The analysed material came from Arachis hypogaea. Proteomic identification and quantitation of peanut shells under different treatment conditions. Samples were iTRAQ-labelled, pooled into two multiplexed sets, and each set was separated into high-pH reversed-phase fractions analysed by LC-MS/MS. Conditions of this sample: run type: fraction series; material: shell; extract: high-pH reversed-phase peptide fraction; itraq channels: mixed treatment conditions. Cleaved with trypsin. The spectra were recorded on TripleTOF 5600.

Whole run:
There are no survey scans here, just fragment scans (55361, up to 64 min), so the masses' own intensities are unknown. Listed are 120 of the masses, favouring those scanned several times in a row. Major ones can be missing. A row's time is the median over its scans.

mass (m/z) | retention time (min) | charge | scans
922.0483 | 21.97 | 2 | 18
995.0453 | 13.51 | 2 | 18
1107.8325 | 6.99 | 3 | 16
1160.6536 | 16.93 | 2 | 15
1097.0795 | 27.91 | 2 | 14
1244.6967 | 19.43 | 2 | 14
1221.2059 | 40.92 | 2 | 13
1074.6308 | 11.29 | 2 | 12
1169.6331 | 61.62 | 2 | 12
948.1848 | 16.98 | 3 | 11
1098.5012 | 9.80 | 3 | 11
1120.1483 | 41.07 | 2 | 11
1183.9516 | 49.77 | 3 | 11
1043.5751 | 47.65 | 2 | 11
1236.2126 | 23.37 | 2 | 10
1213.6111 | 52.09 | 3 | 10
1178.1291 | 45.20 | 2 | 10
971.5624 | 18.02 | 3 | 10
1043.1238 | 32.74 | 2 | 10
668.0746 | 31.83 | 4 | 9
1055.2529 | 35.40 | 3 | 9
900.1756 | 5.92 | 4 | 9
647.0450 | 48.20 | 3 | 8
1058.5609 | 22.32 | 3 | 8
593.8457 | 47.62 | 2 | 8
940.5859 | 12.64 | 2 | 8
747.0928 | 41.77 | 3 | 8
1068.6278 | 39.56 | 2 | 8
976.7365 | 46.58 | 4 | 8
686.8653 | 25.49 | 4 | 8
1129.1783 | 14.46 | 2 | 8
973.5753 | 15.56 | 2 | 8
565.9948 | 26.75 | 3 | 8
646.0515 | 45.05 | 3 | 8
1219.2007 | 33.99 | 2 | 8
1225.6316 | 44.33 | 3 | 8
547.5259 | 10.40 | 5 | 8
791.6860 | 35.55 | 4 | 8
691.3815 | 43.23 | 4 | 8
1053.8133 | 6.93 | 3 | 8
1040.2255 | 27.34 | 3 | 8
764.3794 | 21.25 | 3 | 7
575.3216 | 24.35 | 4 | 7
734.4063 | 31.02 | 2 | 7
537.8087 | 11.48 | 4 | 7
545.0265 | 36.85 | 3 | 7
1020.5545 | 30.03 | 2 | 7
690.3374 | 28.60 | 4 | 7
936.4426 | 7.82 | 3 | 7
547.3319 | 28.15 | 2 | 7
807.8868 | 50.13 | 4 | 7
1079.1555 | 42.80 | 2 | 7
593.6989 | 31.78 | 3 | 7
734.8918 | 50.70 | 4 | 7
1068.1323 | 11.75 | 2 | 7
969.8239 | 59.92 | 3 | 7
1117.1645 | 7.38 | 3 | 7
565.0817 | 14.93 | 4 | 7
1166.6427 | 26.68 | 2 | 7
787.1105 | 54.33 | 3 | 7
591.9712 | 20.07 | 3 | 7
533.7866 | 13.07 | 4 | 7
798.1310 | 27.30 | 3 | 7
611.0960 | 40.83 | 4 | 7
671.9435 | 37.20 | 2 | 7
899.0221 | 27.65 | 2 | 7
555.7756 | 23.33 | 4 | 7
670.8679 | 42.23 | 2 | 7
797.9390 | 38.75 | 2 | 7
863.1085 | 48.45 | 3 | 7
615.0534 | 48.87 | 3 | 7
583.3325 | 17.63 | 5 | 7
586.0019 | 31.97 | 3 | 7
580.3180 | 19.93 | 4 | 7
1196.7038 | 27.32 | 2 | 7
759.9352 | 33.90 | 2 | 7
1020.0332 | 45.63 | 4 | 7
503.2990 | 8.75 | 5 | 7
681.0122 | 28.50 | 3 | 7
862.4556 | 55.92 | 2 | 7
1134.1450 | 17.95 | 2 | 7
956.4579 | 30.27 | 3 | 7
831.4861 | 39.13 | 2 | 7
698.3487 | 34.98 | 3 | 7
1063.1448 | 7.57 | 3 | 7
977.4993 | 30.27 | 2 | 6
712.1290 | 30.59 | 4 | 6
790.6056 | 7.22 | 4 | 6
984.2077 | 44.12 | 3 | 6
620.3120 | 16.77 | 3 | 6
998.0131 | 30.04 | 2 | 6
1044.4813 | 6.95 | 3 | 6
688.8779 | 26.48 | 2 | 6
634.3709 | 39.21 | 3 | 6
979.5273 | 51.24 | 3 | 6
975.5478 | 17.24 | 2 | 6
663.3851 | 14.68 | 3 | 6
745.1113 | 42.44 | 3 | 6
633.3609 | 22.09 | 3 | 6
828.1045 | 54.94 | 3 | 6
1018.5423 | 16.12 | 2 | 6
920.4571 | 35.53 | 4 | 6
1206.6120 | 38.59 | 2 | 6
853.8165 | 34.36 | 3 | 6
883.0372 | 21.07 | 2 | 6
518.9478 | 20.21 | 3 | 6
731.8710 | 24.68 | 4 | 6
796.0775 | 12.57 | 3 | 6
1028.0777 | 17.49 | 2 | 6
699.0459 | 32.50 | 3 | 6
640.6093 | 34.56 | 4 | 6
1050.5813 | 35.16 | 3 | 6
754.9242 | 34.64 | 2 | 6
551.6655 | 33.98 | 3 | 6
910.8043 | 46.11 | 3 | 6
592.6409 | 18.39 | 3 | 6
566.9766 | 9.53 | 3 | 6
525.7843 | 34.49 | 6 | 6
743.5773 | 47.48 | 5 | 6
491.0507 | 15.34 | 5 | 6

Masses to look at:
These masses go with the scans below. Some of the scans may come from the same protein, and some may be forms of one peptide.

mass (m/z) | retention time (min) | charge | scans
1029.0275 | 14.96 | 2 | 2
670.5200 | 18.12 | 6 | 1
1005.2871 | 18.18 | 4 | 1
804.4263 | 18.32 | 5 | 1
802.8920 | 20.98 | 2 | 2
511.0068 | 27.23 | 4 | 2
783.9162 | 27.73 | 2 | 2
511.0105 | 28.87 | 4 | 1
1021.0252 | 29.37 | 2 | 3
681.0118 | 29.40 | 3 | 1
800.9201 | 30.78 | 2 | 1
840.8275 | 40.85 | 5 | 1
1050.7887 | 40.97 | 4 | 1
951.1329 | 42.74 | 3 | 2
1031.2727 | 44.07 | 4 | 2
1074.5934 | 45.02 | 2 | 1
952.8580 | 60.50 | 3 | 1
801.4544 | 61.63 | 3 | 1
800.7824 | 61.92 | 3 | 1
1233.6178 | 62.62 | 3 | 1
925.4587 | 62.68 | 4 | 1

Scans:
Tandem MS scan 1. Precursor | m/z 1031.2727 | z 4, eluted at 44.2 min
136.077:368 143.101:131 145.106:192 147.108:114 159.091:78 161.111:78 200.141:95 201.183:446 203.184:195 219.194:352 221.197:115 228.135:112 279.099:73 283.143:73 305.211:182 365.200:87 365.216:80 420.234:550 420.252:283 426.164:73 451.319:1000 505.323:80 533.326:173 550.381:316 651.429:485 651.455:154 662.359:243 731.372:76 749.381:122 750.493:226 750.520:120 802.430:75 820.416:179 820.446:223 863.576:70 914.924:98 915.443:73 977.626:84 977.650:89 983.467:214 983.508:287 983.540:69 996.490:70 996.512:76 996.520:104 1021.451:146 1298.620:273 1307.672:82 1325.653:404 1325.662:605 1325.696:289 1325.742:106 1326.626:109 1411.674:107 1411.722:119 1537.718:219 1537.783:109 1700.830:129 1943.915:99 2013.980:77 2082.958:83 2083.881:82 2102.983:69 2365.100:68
Suggested sequence: (itraq8)-SFGREDITDPDYQNASYVFYDENLNLVTVK(itraq8) at M+1 - 65% or (itraq8)-SFGREDITDPDYQNASYVFYDEN(deam)LNLVTVK(itraq8) - 15% or (itraq8)-SFGREDITDPDYQN(deam)ASYVFYDENLNLVTVK(itraq8) - 5%
Ions assigned, assuming the first: imm. Y (136.077), intact tag (305.211), internal FYD (426.164), y1 (451.319), y2 (550.381), y3 (651.429), y4 (750.493), y5 (863.576), b13 2+ (914.924), y6 (977.626), b6 (996.512), b9-H2O (1307.672), b9 (1325.662), b11 (1537.718), b12 (1700.830), b15 (2013.980), b16-H2O (2082.958)

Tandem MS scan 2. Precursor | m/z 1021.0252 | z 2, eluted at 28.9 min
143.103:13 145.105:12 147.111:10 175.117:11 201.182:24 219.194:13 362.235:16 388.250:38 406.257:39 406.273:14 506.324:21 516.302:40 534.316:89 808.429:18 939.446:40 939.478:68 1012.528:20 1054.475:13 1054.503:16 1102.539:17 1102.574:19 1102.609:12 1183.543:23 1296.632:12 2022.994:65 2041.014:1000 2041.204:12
Suggested sequence: (itraq8)-TQPNIEDMGALYSAAR - 99%
Ions assigned: y1 (175.117), b1 (406.257), a2 (506.324), b2-H2O (516.302), b2 (534.316), y8 (808.429), y9 (939.478), y10 (1054.503), b7 (1102.574), y11 (1183.543), y12 (1296.632)

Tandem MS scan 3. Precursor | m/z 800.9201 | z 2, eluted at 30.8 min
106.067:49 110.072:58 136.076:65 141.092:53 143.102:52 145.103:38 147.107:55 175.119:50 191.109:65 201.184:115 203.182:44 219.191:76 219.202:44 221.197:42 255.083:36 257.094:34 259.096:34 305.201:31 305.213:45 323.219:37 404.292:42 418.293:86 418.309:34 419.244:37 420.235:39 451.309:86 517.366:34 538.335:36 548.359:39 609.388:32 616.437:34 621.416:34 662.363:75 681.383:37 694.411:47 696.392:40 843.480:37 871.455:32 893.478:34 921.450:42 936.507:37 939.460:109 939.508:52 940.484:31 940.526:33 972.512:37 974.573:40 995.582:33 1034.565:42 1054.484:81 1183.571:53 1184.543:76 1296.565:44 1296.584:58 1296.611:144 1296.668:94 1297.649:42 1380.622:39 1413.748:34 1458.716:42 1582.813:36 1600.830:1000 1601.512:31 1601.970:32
Against scan 2, the neutral mass is about 440.21 Da lighter. The peaks in common include that scan's y1, y9 and y10. Shifted by that mass: that scan's b7 to 662.363 (b3 here).
Suggested sequence: (itraq8)-IEDMGALYSAAR - 70%
Ions assigned: imm. Y (136.076), y1 (175.119), b1 (418.293), b3 (662.363), b6 (921.450), y9 (939.460), b7 (1034.565), y10 (1054.484)

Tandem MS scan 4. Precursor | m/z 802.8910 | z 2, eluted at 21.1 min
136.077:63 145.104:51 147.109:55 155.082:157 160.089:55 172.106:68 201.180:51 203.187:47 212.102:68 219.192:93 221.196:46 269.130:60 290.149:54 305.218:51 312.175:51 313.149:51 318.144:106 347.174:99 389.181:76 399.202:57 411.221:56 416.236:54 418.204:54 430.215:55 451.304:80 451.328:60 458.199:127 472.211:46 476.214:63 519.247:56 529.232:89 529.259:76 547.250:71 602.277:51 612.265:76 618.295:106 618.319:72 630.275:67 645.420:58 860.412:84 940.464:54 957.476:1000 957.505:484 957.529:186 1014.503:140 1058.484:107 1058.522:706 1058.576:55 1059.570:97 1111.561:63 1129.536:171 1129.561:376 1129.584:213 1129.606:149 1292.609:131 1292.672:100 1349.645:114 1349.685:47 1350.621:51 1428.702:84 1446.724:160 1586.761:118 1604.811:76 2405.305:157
Suggested sequence: TGPGYATPLEAMSGPR - 99%
Ions assigned: imm. Y (136.077), internal GP (155.082), internal GPG (212.102), b4 (313.149), internal PGY (318.144), internal PGYA (389.181), y4-NH3 (399.202), internal PLEA (411.221), b5-H2O (458.199), b5 (476.214), b6-H2O (529.232), y5-H2O (529.259), b6 (547.250), y6 (618.295), b7-H2O (630.275), y8 (860.412), y9-NH3 (940.464), y9 (957.476), b11 (1058.522), y11-H2O (1111.561), y11 (1129.561), y12 (1292.609), y13 (1349.645), y14-H2O (1428.702), y14 (1446.724)

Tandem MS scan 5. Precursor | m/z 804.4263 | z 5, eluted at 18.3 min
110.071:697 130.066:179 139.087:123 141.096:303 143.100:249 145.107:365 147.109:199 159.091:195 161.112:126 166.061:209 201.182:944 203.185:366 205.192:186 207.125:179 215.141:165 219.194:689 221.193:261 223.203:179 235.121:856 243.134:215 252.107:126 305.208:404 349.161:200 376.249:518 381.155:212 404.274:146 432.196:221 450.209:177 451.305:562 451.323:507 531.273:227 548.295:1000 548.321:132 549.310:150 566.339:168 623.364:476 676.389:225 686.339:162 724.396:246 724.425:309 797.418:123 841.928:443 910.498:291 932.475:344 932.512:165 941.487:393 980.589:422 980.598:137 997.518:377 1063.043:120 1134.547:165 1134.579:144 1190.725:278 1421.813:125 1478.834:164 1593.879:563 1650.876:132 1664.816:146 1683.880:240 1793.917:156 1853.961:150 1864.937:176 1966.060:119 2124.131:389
Suggested sequence: (itraq8)-AGDK(itraq8)PLSGSGN(deam)GSGSIELVPHNTVHSWTGDK(itraq8) - 90%
Ions assigned: imm. H (110.071), imm. W (159.091), internal IE (243.134), internal HN (252.107), internal PHN (349.161), b1 (376.249), internal PHNT (450.209), y1 (451.323), b3 (548.295), y2-NH3 (549.310), y2 (566.339), y3 (623.364), y4 (724.425), y12 2+ (841.928), y5 (910.498), b15-H2O 2+ (932.475), b15 2+ (941.487), b4 (980.598), y6 (997.518), y7 (1134.579), b6 (1190.725), b9 (1421.813), b10 (1478.834), b11 (1593.879), b12 (1650.876), y12-H2O (1664.816), b15-NH3 (1864.937), b17 (2124.131)

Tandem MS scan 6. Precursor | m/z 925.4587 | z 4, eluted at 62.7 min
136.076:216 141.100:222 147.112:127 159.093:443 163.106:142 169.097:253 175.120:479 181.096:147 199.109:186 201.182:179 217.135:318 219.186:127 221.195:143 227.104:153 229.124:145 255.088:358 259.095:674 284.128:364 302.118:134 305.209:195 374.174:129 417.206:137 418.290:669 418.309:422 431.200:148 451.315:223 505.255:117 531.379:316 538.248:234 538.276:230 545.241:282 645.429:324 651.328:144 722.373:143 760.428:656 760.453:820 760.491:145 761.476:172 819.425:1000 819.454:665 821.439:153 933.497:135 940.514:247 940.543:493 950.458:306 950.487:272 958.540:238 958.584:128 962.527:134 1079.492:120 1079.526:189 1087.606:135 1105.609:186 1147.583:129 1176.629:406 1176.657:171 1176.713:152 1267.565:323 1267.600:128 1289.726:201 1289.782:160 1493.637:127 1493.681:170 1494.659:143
Suggested sequence: (itraq8)-LINDPTFALPFWNWDAPEGMEMPAIFTDR - 99%
Ions assigned: imm. W (159.093), y1 (175.120), y3-NH3 (374.174), b1 (418.290), b2 (531.379), b3 (645.429), y6 (722.373), b4 (760.453), y7 (819.425), b6-H2O (940.543), y8 (950.487), b6 (958.540), y9 (1079.526), b7-H2O (1087.606), b7 (1105.609), b8 (1176.657), y11 (1267.565), b9 (1289.726), y13 (1493.681)

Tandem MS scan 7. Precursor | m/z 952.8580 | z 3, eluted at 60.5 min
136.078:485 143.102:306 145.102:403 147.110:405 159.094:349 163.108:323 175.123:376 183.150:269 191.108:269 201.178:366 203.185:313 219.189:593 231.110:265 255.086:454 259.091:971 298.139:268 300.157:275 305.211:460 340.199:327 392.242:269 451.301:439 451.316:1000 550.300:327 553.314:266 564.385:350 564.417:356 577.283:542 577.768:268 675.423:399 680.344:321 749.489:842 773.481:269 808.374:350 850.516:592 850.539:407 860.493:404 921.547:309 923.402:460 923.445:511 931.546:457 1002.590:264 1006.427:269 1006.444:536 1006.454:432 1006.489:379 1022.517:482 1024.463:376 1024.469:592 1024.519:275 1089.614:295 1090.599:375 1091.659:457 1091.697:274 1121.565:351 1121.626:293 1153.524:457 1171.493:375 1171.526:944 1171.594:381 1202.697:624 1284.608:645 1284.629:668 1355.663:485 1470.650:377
Suggested sequence: (itraq8)-LM(ox)DNDLVLEQYLSAASPLLAGFR - 90%
Ions assigned: imm. Y (136.078), y1 (175.123), y7 (773.481), y8 (860.493), y9 (931.546), y10 (1002.590), b6 (1022.517), y11 (1089.614), b7 (1121.565), y12 (1202.697)

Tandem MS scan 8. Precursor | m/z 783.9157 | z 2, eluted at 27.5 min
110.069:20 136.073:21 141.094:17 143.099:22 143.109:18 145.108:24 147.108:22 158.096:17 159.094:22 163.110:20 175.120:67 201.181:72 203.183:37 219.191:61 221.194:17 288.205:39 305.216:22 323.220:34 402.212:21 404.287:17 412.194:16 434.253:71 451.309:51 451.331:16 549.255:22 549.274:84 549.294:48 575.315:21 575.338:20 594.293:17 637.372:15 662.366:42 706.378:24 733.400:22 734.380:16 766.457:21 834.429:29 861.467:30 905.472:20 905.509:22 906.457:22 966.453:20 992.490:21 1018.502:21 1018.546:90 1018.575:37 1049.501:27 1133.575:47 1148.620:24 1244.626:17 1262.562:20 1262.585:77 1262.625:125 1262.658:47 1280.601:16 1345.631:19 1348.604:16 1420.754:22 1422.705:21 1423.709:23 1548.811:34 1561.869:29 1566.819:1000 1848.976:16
Suggested sequence: (itraq8)-EDLAQMGVMIR - 99%
Ions assigned: y1 (175.120), y2 (288.205), y3-NH3 (402.212), b1 (434.253), b2 (549.274), y5 (575.338), b3 (662.366), y6 (706.378), b4 (733.400), y7 (834.429), b5 (861.467), y8 (905.472), b6 (992.490), y9 (1018.546), y10 (1133.575), b9-NH3 (1262.625), parent (1566.819)

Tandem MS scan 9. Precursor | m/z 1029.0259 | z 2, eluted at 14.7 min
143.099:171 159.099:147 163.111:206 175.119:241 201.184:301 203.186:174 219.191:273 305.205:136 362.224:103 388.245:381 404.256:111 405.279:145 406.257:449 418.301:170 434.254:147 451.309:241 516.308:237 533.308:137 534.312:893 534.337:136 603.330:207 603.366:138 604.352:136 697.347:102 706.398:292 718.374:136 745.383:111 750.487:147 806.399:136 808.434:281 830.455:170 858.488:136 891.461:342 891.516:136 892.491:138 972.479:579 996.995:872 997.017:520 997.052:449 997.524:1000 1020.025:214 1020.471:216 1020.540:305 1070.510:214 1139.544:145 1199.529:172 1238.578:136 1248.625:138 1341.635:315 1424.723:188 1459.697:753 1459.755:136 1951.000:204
Against scan 2, the neutral mass is about 16.00 Da heavier. Shared peaks include scan 2's b1, b2, y1 and y8. Shifted by that mass: scan 2's y10 to 1070.510, y11 to 1199.529.
Suggested sequence: (itraq8)-TQPNIEDM(ox)GALYSAAR - 90%
Ions assigned: y1 (175.119), b1 (406.257), b2-H2O (516.308), b2 (534.312), a3 (603.366), y8 (808.434), b5 (858.488), y9-CH4SO (891.461), parent-CH4SO 2+ (997.017), parent-CH4SO 2+ iso1 (997.524), parent-H2O 2+ (1020.025), y10 (1070.510), y11 (1199.529)

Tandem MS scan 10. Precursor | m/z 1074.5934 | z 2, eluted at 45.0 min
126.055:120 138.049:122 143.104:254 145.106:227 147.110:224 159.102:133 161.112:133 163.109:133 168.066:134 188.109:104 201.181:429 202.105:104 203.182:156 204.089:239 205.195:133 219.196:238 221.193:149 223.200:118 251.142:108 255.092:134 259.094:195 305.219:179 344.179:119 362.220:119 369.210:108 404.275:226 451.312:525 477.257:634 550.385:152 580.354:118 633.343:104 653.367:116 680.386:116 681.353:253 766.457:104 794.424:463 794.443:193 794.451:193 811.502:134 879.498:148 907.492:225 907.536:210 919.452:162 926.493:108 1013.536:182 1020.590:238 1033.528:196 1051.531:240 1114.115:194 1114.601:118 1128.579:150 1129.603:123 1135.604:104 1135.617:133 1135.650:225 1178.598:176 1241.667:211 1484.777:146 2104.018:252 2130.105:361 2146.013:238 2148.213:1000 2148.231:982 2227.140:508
Suggested sequence: (itraq8)-GN(deam)GFLLLDSDFNVK(itraq8) - 98%
Ions assigned: y1 (451.312), b2 (477.257), y2 (550.385), b4 (681.353), b5 (794.443), y4 (811.502), b6 (907.536), b7 (1020.590), y7 (1128.579), b8 (1135.617), y8 (1241.667), b11 (1484.777)

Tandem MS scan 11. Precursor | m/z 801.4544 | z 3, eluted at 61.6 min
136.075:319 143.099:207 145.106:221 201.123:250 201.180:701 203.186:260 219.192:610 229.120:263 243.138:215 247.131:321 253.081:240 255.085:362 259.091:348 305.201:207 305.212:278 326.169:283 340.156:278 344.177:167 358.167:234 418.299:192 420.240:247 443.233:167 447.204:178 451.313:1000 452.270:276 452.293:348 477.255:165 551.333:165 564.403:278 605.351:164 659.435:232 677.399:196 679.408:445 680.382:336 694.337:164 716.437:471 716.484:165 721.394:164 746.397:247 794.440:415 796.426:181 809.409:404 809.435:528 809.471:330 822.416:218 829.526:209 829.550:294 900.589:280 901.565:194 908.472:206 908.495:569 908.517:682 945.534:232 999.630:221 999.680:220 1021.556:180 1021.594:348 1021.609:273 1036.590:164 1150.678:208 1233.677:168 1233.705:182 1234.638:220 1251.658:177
Suggested sequence: (itraq8)-FVEEVLETIELDDIK(itraq8) at M+2 - 99%
Ions assigned: intact tag (305.212), y1 (451.313), y2 (564.403), b3 (680.382), b4 (809.435), b5 (908.495), b6 (1021.594), y6 (1036.590), b8-H2O (1233.677), b8 (1251.658)

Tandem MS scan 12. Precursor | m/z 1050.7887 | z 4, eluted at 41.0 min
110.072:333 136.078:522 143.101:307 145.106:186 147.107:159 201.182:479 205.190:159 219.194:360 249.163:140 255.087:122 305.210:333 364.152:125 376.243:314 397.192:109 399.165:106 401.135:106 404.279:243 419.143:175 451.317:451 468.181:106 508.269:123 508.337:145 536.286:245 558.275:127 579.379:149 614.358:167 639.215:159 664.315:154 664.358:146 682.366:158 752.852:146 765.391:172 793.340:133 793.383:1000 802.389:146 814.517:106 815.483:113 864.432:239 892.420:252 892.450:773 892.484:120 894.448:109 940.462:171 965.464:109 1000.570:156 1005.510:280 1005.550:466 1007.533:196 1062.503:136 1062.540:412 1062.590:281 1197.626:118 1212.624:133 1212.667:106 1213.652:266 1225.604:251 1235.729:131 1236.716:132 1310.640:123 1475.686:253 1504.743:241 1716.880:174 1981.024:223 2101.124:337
Suggested sequence: (itraq8)-AC(cam)QEVIGYSDTDVAEYLYSSK(itraq8)PDADSLYK(itraq8) - 90%
Ions assigned: imm. Y (136.078), intact tag (305.210), internal AEY (364.152), b1 (376.243), internal SDTD (419.143), y1 (451.317), b2 (536.286), a4 (765.391), b4 (793.383), b5 (892.450), y6 (1000.570), b6 (1005.550), b7 (1062.540), a8 (1197.626), y8 (1212.624), b8 (1225.604)

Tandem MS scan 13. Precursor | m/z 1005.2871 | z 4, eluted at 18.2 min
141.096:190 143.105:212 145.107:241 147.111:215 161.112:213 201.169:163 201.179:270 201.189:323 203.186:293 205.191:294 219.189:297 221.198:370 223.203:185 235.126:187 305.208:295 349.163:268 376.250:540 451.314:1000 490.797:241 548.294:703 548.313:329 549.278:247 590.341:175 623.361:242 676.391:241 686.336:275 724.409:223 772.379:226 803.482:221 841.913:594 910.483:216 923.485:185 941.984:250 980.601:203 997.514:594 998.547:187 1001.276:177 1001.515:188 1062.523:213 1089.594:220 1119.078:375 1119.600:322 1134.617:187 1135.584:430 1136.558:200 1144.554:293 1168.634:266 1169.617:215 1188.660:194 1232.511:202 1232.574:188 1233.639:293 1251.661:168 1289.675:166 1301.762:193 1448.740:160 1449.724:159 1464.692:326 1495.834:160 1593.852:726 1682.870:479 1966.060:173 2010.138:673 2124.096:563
Same neutral mass as scan 5, in a different charge state and at about the same time. Shared peaks include that scan's b11, b17, y1, y3, y4, y5, y6 and y12 2+.
Suggested sequence: (itraq8)-AGDK(itraq8)PLSGSGN(deam)GSGSIELVPHNTVHSWTGDK(itraq8) - 75%
Ions assigned: intact tag (305.208), b1 (376.250), y1 (451.314), b4 2+ (490.797), b3 (548.294), internal PHNTV (549.278), y3 (623.361), internal PHNTVH (686.336), y4 (724.409), y12 2+ (841.913), y5 (910.483), b4 (980.601), y6 (997.514), b18 2+ (1119.078), b19 2+ (1168.634), y8 (1233.639), y10 (1448.740), b11 (1593.852), y12 (1682.870), b17 (2124.096)

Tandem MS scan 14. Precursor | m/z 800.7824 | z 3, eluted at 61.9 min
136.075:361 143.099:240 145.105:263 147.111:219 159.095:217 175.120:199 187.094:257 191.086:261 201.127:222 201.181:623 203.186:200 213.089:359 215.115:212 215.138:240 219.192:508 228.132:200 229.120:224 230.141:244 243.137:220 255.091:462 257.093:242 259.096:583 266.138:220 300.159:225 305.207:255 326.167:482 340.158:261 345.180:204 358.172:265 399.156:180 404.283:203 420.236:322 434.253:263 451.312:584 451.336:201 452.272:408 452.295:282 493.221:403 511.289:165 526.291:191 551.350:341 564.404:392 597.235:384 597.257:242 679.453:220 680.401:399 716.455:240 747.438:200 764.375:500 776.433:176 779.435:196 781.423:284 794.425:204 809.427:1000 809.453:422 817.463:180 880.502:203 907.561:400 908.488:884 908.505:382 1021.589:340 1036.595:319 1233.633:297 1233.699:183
Suggested sequence: (itraq8)-FVEEVLETIELDDIK(itraq8) - 99%
Ions assigned: y1 (451.312), b1 (452.272), b2 (551.350), y2 (564.404), b3 (680.401), y4-H2O (776.433), b4 (809.427), b5 (908.505), b6 (1021.589), y6 (1036.595), y8-NH3 (1233.699)

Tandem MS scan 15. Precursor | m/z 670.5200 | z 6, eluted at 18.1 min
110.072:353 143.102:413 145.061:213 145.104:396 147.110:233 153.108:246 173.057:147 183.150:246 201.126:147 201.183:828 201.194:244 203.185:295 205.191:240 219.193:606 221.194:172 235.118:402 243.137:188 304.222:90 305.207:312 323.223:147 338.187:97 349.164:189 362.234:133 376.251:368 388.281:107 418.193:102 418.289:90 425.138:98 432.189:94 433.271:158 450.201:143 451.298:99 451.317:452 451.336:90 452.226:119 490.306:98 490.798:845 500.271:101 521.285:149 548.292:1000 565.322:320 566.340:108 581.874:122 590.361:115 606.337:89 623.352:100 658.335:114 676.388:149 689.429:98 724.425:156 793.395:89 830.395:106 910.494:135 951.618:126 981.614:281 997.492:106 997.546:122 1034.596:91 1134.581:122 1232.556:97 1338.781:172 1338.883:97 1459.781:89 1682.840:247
Suggested sequence: (itraq8)-AGDK(itraq8)PLSGSGNGSGSIELVPHNTVHSWTGDK(itraq8) at M+1 - 45% or (itraq8)-AGDK(itraq8)PLSGSGN(deam)GSGSIELVPHNTVHSWTGDK(itraq8) - 40%
Ions assigned, assuming the first: imm. H (110.072), internal PHN (349.164), b1 (376.251), internal SWTG (432.189), b2 (433.271), y1 (451.317), internal HNTV (452.226), b4 2+ (490.798), b3 (548.292), y2 (566.340), y3-NH3 (606.337), y4 (724.425), y11 2+ (793.395), y5 (910.494), b16 2+ (997.546), y7 (1134.581), y12 (1682.840)

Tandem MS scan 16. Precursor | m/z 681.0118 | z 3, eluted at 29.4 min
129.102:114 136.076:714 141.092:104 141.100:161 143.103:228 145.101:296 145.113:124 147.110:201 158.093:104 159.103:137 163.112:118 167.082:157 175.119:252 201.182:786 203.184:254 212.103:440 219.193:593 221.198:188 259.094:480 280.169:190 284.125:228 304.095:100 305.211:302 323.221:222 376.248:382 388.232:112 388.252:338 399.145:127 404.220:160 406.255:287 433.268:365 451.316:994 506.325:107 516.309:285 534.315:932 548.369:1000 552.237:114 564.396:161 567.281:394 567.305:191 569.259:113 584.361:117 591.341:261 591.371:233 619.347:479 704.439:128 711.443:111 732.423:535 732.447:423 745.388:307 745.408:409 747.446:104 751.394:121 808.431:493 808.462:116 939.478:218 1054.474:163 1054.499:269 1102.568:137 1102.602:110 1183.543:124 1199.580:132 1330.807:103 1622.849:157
Same neutral mass as scan 2, at another charge. Shared peaks include scan 2's b1, b2, b7, y1, y8, y9, y10 and y11.
Suggested sequence: (itraq8)-TQPNIEDMGALYSAAR - 99%
Ions assigned: imm. Y (136.076), y1-NH3 (158.093), y3 2+ (159.103), y1 (175.119), internal DMG (304.095), intact tag (305.211), y4 (404.220), b1 (406.255), a2 (506.325), b2-H2O (516.309), b2 (534.315), y5 (567.281), internal PNIED (569.259), b4 (745.408), y8 (808.431), y9 (939.478), y10 (1054.499), b7 (1102.568), y11 (1183.543)

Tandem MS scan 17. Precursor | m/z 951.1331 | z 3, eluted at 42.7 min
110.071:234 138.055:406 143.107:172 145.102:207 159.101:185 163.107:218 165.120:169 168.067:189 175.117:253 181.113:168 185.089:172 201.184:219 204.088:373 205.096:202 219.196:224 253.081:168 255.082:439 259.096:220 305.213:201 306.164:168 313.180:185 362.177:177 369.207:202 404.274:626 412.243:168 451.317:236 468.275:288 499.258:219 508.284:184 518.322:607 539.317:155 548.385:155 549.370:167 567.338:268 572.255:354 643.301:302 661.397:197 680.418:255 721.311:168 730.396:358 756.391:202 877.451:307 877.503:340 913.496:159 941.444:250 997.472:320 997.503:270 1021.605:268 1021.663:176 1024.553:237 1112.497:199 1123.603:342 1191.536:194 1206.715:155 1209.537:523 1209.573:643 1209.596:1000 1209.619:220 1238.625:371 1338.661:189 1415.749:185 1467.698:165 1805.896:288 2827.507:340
Suggested sequence: (itraq8)-VNPN(deam)FFVDFGAEPDGPSLAHEMR - 98%
Ions assigned: imm. H (110.071), y1 (175.117), intact tag (305.213), y2 (306.164), b1 (404.274), y9 2+ (499.258), b2 (518.322), y4 (572.255), y5 (643.301), internal PN(deam)FFVD (721.311), b4 (730.396), y6 (756.391), y9 (997.503), b6 (1024.553), y10 (1112.497), b7 (1123.603), y11-H2O (1191.536), y11 (1209.573), b8 (1238.625)

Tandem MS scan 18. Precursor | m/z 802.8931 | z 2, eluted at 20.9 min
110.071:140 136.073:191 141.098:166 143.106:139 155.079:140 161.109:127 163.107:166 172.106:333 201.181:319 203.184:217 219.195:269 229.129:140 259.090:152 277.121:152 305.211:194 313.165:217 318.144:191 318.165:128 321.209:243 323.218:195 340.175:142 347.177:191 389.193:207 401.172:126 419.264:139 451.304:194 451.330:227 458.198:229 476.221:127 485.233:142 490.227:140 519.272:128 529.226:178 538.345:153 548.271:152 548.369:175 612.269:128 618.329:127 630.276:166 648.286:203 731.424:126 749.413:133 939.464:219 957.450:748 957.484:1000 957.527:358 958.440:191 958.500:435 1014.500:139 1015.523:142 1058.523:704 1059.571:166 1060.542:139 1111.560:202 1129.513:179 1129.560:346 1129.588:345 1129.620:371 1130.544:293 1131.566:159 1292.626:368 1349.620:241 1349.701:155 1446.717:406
Suggested sequence: TGPGYATPLEAMSGPR - 40%
Ions assigned: imm. Y (136.073), internal PGY (318.144), b5-H2O (458.198), b5 (476.221), internal PGYAT (490.227), b7-H2O (630.276), b7 (648.286), y9-H2O (939.464), y9 (957.484), b11 (1058.523), y11-H2O (1111.560), y11 (1129.560), y12 (1292.626), y14 (1446.717)

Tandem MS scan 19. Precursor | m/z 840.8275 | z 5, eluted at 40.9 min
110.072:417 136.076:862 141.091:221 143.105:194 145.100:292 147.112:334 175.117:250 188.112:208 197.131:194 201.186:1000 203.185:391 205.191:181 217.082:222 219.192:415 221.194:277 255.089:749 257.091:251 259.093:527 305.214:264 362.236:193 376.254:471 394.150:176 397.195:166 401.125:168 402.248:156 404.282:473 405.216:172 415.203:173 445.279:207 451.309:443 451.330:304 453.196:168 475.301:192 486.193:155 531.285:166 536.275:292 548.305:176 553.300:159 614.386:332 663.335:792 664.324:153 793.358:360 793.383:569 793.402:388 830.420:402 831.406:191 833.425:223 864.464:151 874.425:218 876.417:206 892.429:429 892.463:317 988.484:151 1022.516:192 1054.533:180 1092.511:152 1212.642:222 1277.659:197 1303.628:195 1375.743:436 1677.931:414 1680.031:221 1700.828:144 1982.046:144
The same neutral mass as scan 12, at another charge and at about the same time. The peaks in common include scan 12's b2, b4, b5 and y8.
Suggested sequence: (itraq8)-AC(cam)QEVIGYSDTDVAEYLYSSK(itraq8)PDADSLYK(itraq8) - 90%
Ions assigned: imm. Y (136.076), intact tag (305.214), b1 (376.254), b2 (536.275), y2 (614.386), b4 (793.383), b5-H2O (874.425), b5 (892.463), y8 (1212.642), y12 (1982.046)

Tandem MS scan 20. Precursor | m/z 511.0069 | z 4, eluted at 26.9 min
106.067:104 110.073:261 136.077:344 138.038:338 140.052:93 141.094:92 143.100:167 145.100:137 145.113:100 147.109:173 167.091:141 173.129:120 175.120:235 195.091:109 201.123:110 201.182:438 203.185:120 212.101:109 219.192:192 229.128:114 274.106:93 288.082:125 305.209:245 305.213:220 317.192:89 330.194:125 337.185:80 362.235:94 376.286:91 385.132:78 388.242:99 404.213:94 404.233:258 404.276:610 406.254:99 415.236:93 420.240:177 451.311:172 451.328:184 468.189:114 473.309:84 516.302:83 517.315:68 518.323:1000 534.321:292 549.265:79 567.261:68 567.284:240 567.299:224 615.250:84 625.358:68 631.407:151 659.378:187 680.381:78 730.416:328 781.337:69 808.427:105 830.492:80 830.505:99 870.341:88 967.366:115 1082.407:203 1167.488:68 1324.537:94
The same neutral mass as scan 16, in a different charge state, but 2 min earlier. The peaks in common include scan 16's b1, b2, y1, y5 and y8.
Suggested sequence: (itraq8)-TQPNIEDMGALYSAAR - 99%
Ions assigned: imm. Y (136.077), y1 (175.120), y2-NH3 (229.128), intact tag (305.213), y3 (317.192), y4 (404.233), b1 (406.254), b2-H2O (516.302), b2 (534.321), y5 (567.284), y6 (680.381), y8 (808.427)

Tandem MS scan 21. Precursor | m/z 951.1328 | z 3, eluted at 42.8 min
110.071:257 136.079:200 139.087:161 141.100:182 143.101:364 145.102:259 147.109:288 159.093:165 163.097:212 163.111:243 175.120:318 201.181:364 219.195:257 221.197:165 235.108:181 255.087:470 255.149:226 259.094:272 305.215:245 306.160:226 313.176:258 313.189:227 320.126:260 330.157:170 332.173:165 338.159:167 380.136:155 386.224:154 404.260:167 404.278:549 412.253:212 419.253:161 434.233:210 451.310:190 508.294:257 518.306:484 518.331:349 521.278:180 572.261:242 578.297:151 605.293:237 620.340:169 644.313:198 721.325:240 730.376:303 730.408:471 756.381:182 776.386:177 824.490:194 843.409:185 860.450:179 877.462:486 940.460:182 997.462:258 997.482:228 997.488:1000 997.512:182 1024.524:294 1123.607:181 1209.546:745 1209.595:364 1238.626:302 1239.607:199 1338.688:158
Same precursor as scan 17 and at about the same time. Recurring here: scan 17's b4, b7, b8, y1, y2, y4, y6 and y9.
Suggested sequence: (itraq8)-VNPN(deam)FFVDFGAEPDGPSLAHEMR - 90% or (itraq8)-VN(deam)PNFFVDFGAEPDGPSLAHEMR - 5%
Ions assigned, assuming the first: imm. H (110.071), y1 (175.120), y2 (306.160), internal DFG (320.126), b1 (404.278), b2 (518.331), y4 (572.261), y11 2+ (605.293), b4 (730.408), y6 (756.381), y7 (843.409), b5-NH3 (860.450), b5 (877.462), y8 (940.460), y9 (997.488), b6 (1024.524), b7 (1123.607), y11 (1209.546), b8 (1238.626)

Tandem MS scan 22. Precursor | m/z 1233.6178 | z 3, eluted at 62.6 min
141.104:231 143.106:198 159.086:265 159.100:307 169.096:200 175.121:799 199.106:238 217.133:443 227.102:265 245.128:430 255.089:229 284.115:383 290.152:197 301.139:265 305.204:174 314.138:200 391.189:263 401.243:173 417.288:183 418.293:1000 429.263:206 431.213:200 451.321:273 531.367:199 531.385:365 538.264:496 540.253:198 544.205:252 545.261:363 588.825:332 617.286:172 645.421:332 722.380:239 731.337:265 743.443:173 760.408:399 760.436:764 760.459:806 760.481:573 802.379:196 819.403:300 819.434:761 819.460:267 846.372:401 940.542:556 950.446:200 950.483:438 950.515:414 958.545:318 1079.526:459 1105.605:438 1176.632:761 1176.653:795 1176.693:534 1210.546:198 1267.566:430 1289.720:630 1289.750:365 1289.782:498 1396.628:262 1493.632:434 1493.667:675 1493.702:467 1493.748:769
Same neutral mass as scan 6, at another charge and at about the same time. Recurring here: that scan's b9, y1, y6, y7, y8, y9, y11 and y13.
Suggested sequence: (itraq8)-LINDPTFALPFWNWDAPEGMEMPAIFTDR - 99%
Ions assigned: internal AP (169.096), y1 (175.121), internal PT (199.106), internal PF-CO (217.133), internal PE (227.102), internal PF (245.128), y3 (391.189), b1 (418.293), b2 (531.385), y4 (538.264), y9 2+ (540.253), internal PEGME (544.205), b3 (645.421), y6 (722.380), b4 (760.459), y7 (819.434), b6-H2O (940.542), y8 (950.483), b6 (958.545), y9 (1079.526), b7 (1105.605), b8 (1176.653), y10 (1210.546), y11 (1267.566), b9 (1289.750), y12 (1396.628), y13 (1493.667)

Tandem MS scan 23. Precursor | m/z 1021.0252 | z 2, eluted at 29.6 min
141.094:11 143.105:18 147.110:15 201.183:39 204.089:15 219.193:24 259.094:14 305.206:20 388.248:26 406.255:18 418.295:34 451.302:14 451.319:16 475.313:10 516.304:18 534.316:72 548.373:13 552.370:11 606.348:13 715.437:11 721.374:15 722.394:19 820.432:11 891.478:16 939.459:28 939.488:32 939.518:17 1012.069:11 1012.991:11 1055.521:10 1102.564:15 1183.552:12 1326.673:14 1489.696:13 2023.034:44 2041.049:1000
Same precursor as scan 2. Shared peaks include scan 2's b1, b2, b7, y9 and y11.
Suggested sequence: (itraq8)-TQPNIEDMGALYSAAR - 90%
Ions assigned: b1 (406.255), b2-H2O (516.304), b2 (534.316), y9 (939.459), b7 (1102.564), y11 (1183.552), y14-H2O (1489.696)

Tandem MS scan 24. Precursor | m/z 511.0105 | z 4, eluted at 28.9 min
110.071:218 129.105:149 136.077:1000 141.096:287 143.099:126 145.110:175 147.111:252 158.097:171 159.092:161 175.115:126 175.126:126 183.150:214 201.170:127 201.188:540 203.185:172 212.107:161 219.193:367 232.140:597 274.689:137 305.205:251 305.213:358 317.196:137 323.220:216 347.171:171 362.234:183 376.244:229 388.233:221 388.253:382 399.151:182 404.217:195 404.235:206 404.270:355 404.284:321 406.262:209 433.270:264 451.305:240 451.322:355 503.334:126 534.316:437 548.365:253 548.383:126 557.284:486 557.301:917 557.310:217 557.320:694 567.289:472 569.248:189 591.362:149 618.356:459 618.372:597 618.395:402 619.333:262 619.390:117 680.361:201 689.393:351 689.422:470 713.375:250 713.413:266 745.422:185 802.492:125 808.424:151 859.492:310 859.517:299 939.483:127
Same neutral mass as scan 16, at another charge. Recurring here: scan 16's b1, b2, b4, y5, y8 and y9.
Suggested sequence: (itraq8)-TQPNIEDMGALYSAAR - 99%
Ions assigned: imm. Y (136.077), intact tag (305.213), y3 (317.196), b1 (406.262), b2 (534.316), y5 (567.289), y6 (680.361), b4 (745.422), y8 (808.424), y9 (939.483)

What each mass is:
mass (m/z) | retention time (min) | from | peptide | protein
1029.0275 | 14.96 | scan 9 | (itraq8)-TQPNIEDM(ox)GALYSAAR | Tyrosinase copper-binding domain-containing protein (A0A445DP80)
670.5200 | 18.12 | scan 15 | (itraq8)-AGDK(itraq8)PLSGSGNGSGSIELVPHNTVHSWTGDK(itraq8) at M+1 (uncertain) | Tyrosinase copper-binding domain-containing protein (A0A445DP80)
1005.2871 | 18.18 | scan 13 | (itraq8)-AGDK(itraq8)PLSGSGN(deam)GSGSIELVPHNTVHSWTGDK(itraq8) (uncertain) | Tyrosinase copper-binding domain-containing protein (A0A445DP80), if the peptide is right
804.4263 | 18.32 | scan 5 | (itraq8)-AGDK(itraq8)PLSGSGN(deam)GSGSIELVPHNTVHSWTGDK(itraq8) | Tyrosinase copper-binding domain-containing protein (A0A445DP80)
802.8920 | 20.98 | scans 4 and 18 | TGPGYATPLEAMSGPR | Methanethiol oxidase (A0A444ZBQ0)
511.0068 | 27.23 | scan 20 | (itraq8)-TQPNIEDMGALYSAAR | Tyrosinase copper-binding domain-containing protein (A0A445DP80)
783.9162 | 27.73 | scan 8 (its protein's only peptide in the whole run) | (itraq8)-EDLAQMGVMIR | histidinol-phosphate transaminase (A0A444YVN2) (rests on one peptide)
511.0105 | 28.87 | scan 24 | (itraq8)-TQPNIEDMGALYSAAR | Tyrosinase copper-binding domain-containing protein (A0A445DP80)
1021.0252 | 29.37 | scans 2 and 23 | (itraq8)-TQPNIEDMGALYSAAR | Tyrosinase copper-binding domain-containing protein (A0A445DP80)
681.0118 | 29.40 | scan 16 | (itraq8)-TQPNIEDMGALYSAAR | Tyrosinase copper-binding domain-containing protein (A0A445DP80)
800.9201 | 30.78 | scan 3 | (itraq8)-IEDMGALYSAAR (uncertain) | Tyrosinase copper-binding domain-containing protein (A0A445DP80), if the peptide is right
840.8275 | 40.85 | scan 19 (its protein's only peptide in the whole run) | (itraq8)-AC(cam)QEVIGYSDTDVAEYLYSSK(itraq8)PDADSLYK(itraq8) | Saposin B-type domain-containing protein (A0A444ZEH9) (rests on one peptide)
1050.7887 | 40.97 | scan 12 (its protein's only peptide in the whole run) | (itraq8)-AC(cam)QEVIGYSDTDVAEYLYSSK(itraq8)PDADSLYK(itraq8) | Saposin B-type domain-containing protein (A0A444ZEH9) (rests on one peptide)
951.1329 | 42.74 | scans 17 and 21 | (itraq8)-VNPN(deam)FFVDFGAEPDGPSLAHEMR | Methanethiol oxidase (A0A444ZBQ0)
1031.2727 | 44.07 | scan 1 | (itraq8)-SFGREDITDPDYQNASYVFYDENLNLVTVK(itraq8) at M+1 (modification uncertain) | Tyrosinase copper-binding domain-containing protein (A0A445DP80)
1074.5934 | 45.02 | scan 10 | (itraq8)-GN(deam)GFLLLDSDFNVK(itraq8) | Methanethiol oxidase (A0A444ZBQ0)
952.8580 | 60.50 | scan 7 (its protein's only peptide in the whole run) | (itraq8)-LM(ox)DNDLVLEQYLSAASPLLAGFR | Phosphoinositide phosphatase SAC9 (A0A445DQQ3) (rests on one peptide)
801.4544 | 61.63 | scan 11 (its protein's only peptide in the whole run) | (itraq8)-FVEEVLETIELDDIK(itraq8) at M+2 | ABC transporter domain-containing protein (A0A445AZ12) (rests on one peptide)
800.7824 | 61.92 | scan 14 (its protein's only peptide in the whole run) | (itraq8)-FVEEVLETIELDDIK(itraq8) | ABC transporter domain-containing protein (A0A445AZ12) (rests on one peptide)
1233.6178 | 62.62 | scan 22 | (itraq8)-LINDPTFALPFWNWDAPEGMEMPAIFTDR | Tyrosinase copper-binding domain-containing protein (A0A445DP80)
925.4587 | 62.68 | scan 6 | (itraq8)-LINDPTFALPFWNWDAPEGMEMPAIFTDR | Tyrosinase copper-binding domain-containing protein (A0A445DP80)

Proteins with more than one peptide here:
- Scans 1, 2, 5, 6, 9, 15, 16, 20, 22, 23 and 24: 4 peptides of Tyrosinase copper-binding domain-containing protein (Ahy_A03g010959, A0A445DP80). These scans cover residues 209-237, 300-346 and 366-395 of its 573 residues. Scans 3 and 13 may belong here too.
- Scans 4, 10, 17 and 21: 3 peptides of Methanethiol oxidase (Ahy_B04g069106, A0A444ZBQ0). These scans cover residues 14-29, 167-180 and 464-486 of its 498 residues. Scan 18 may belong here too.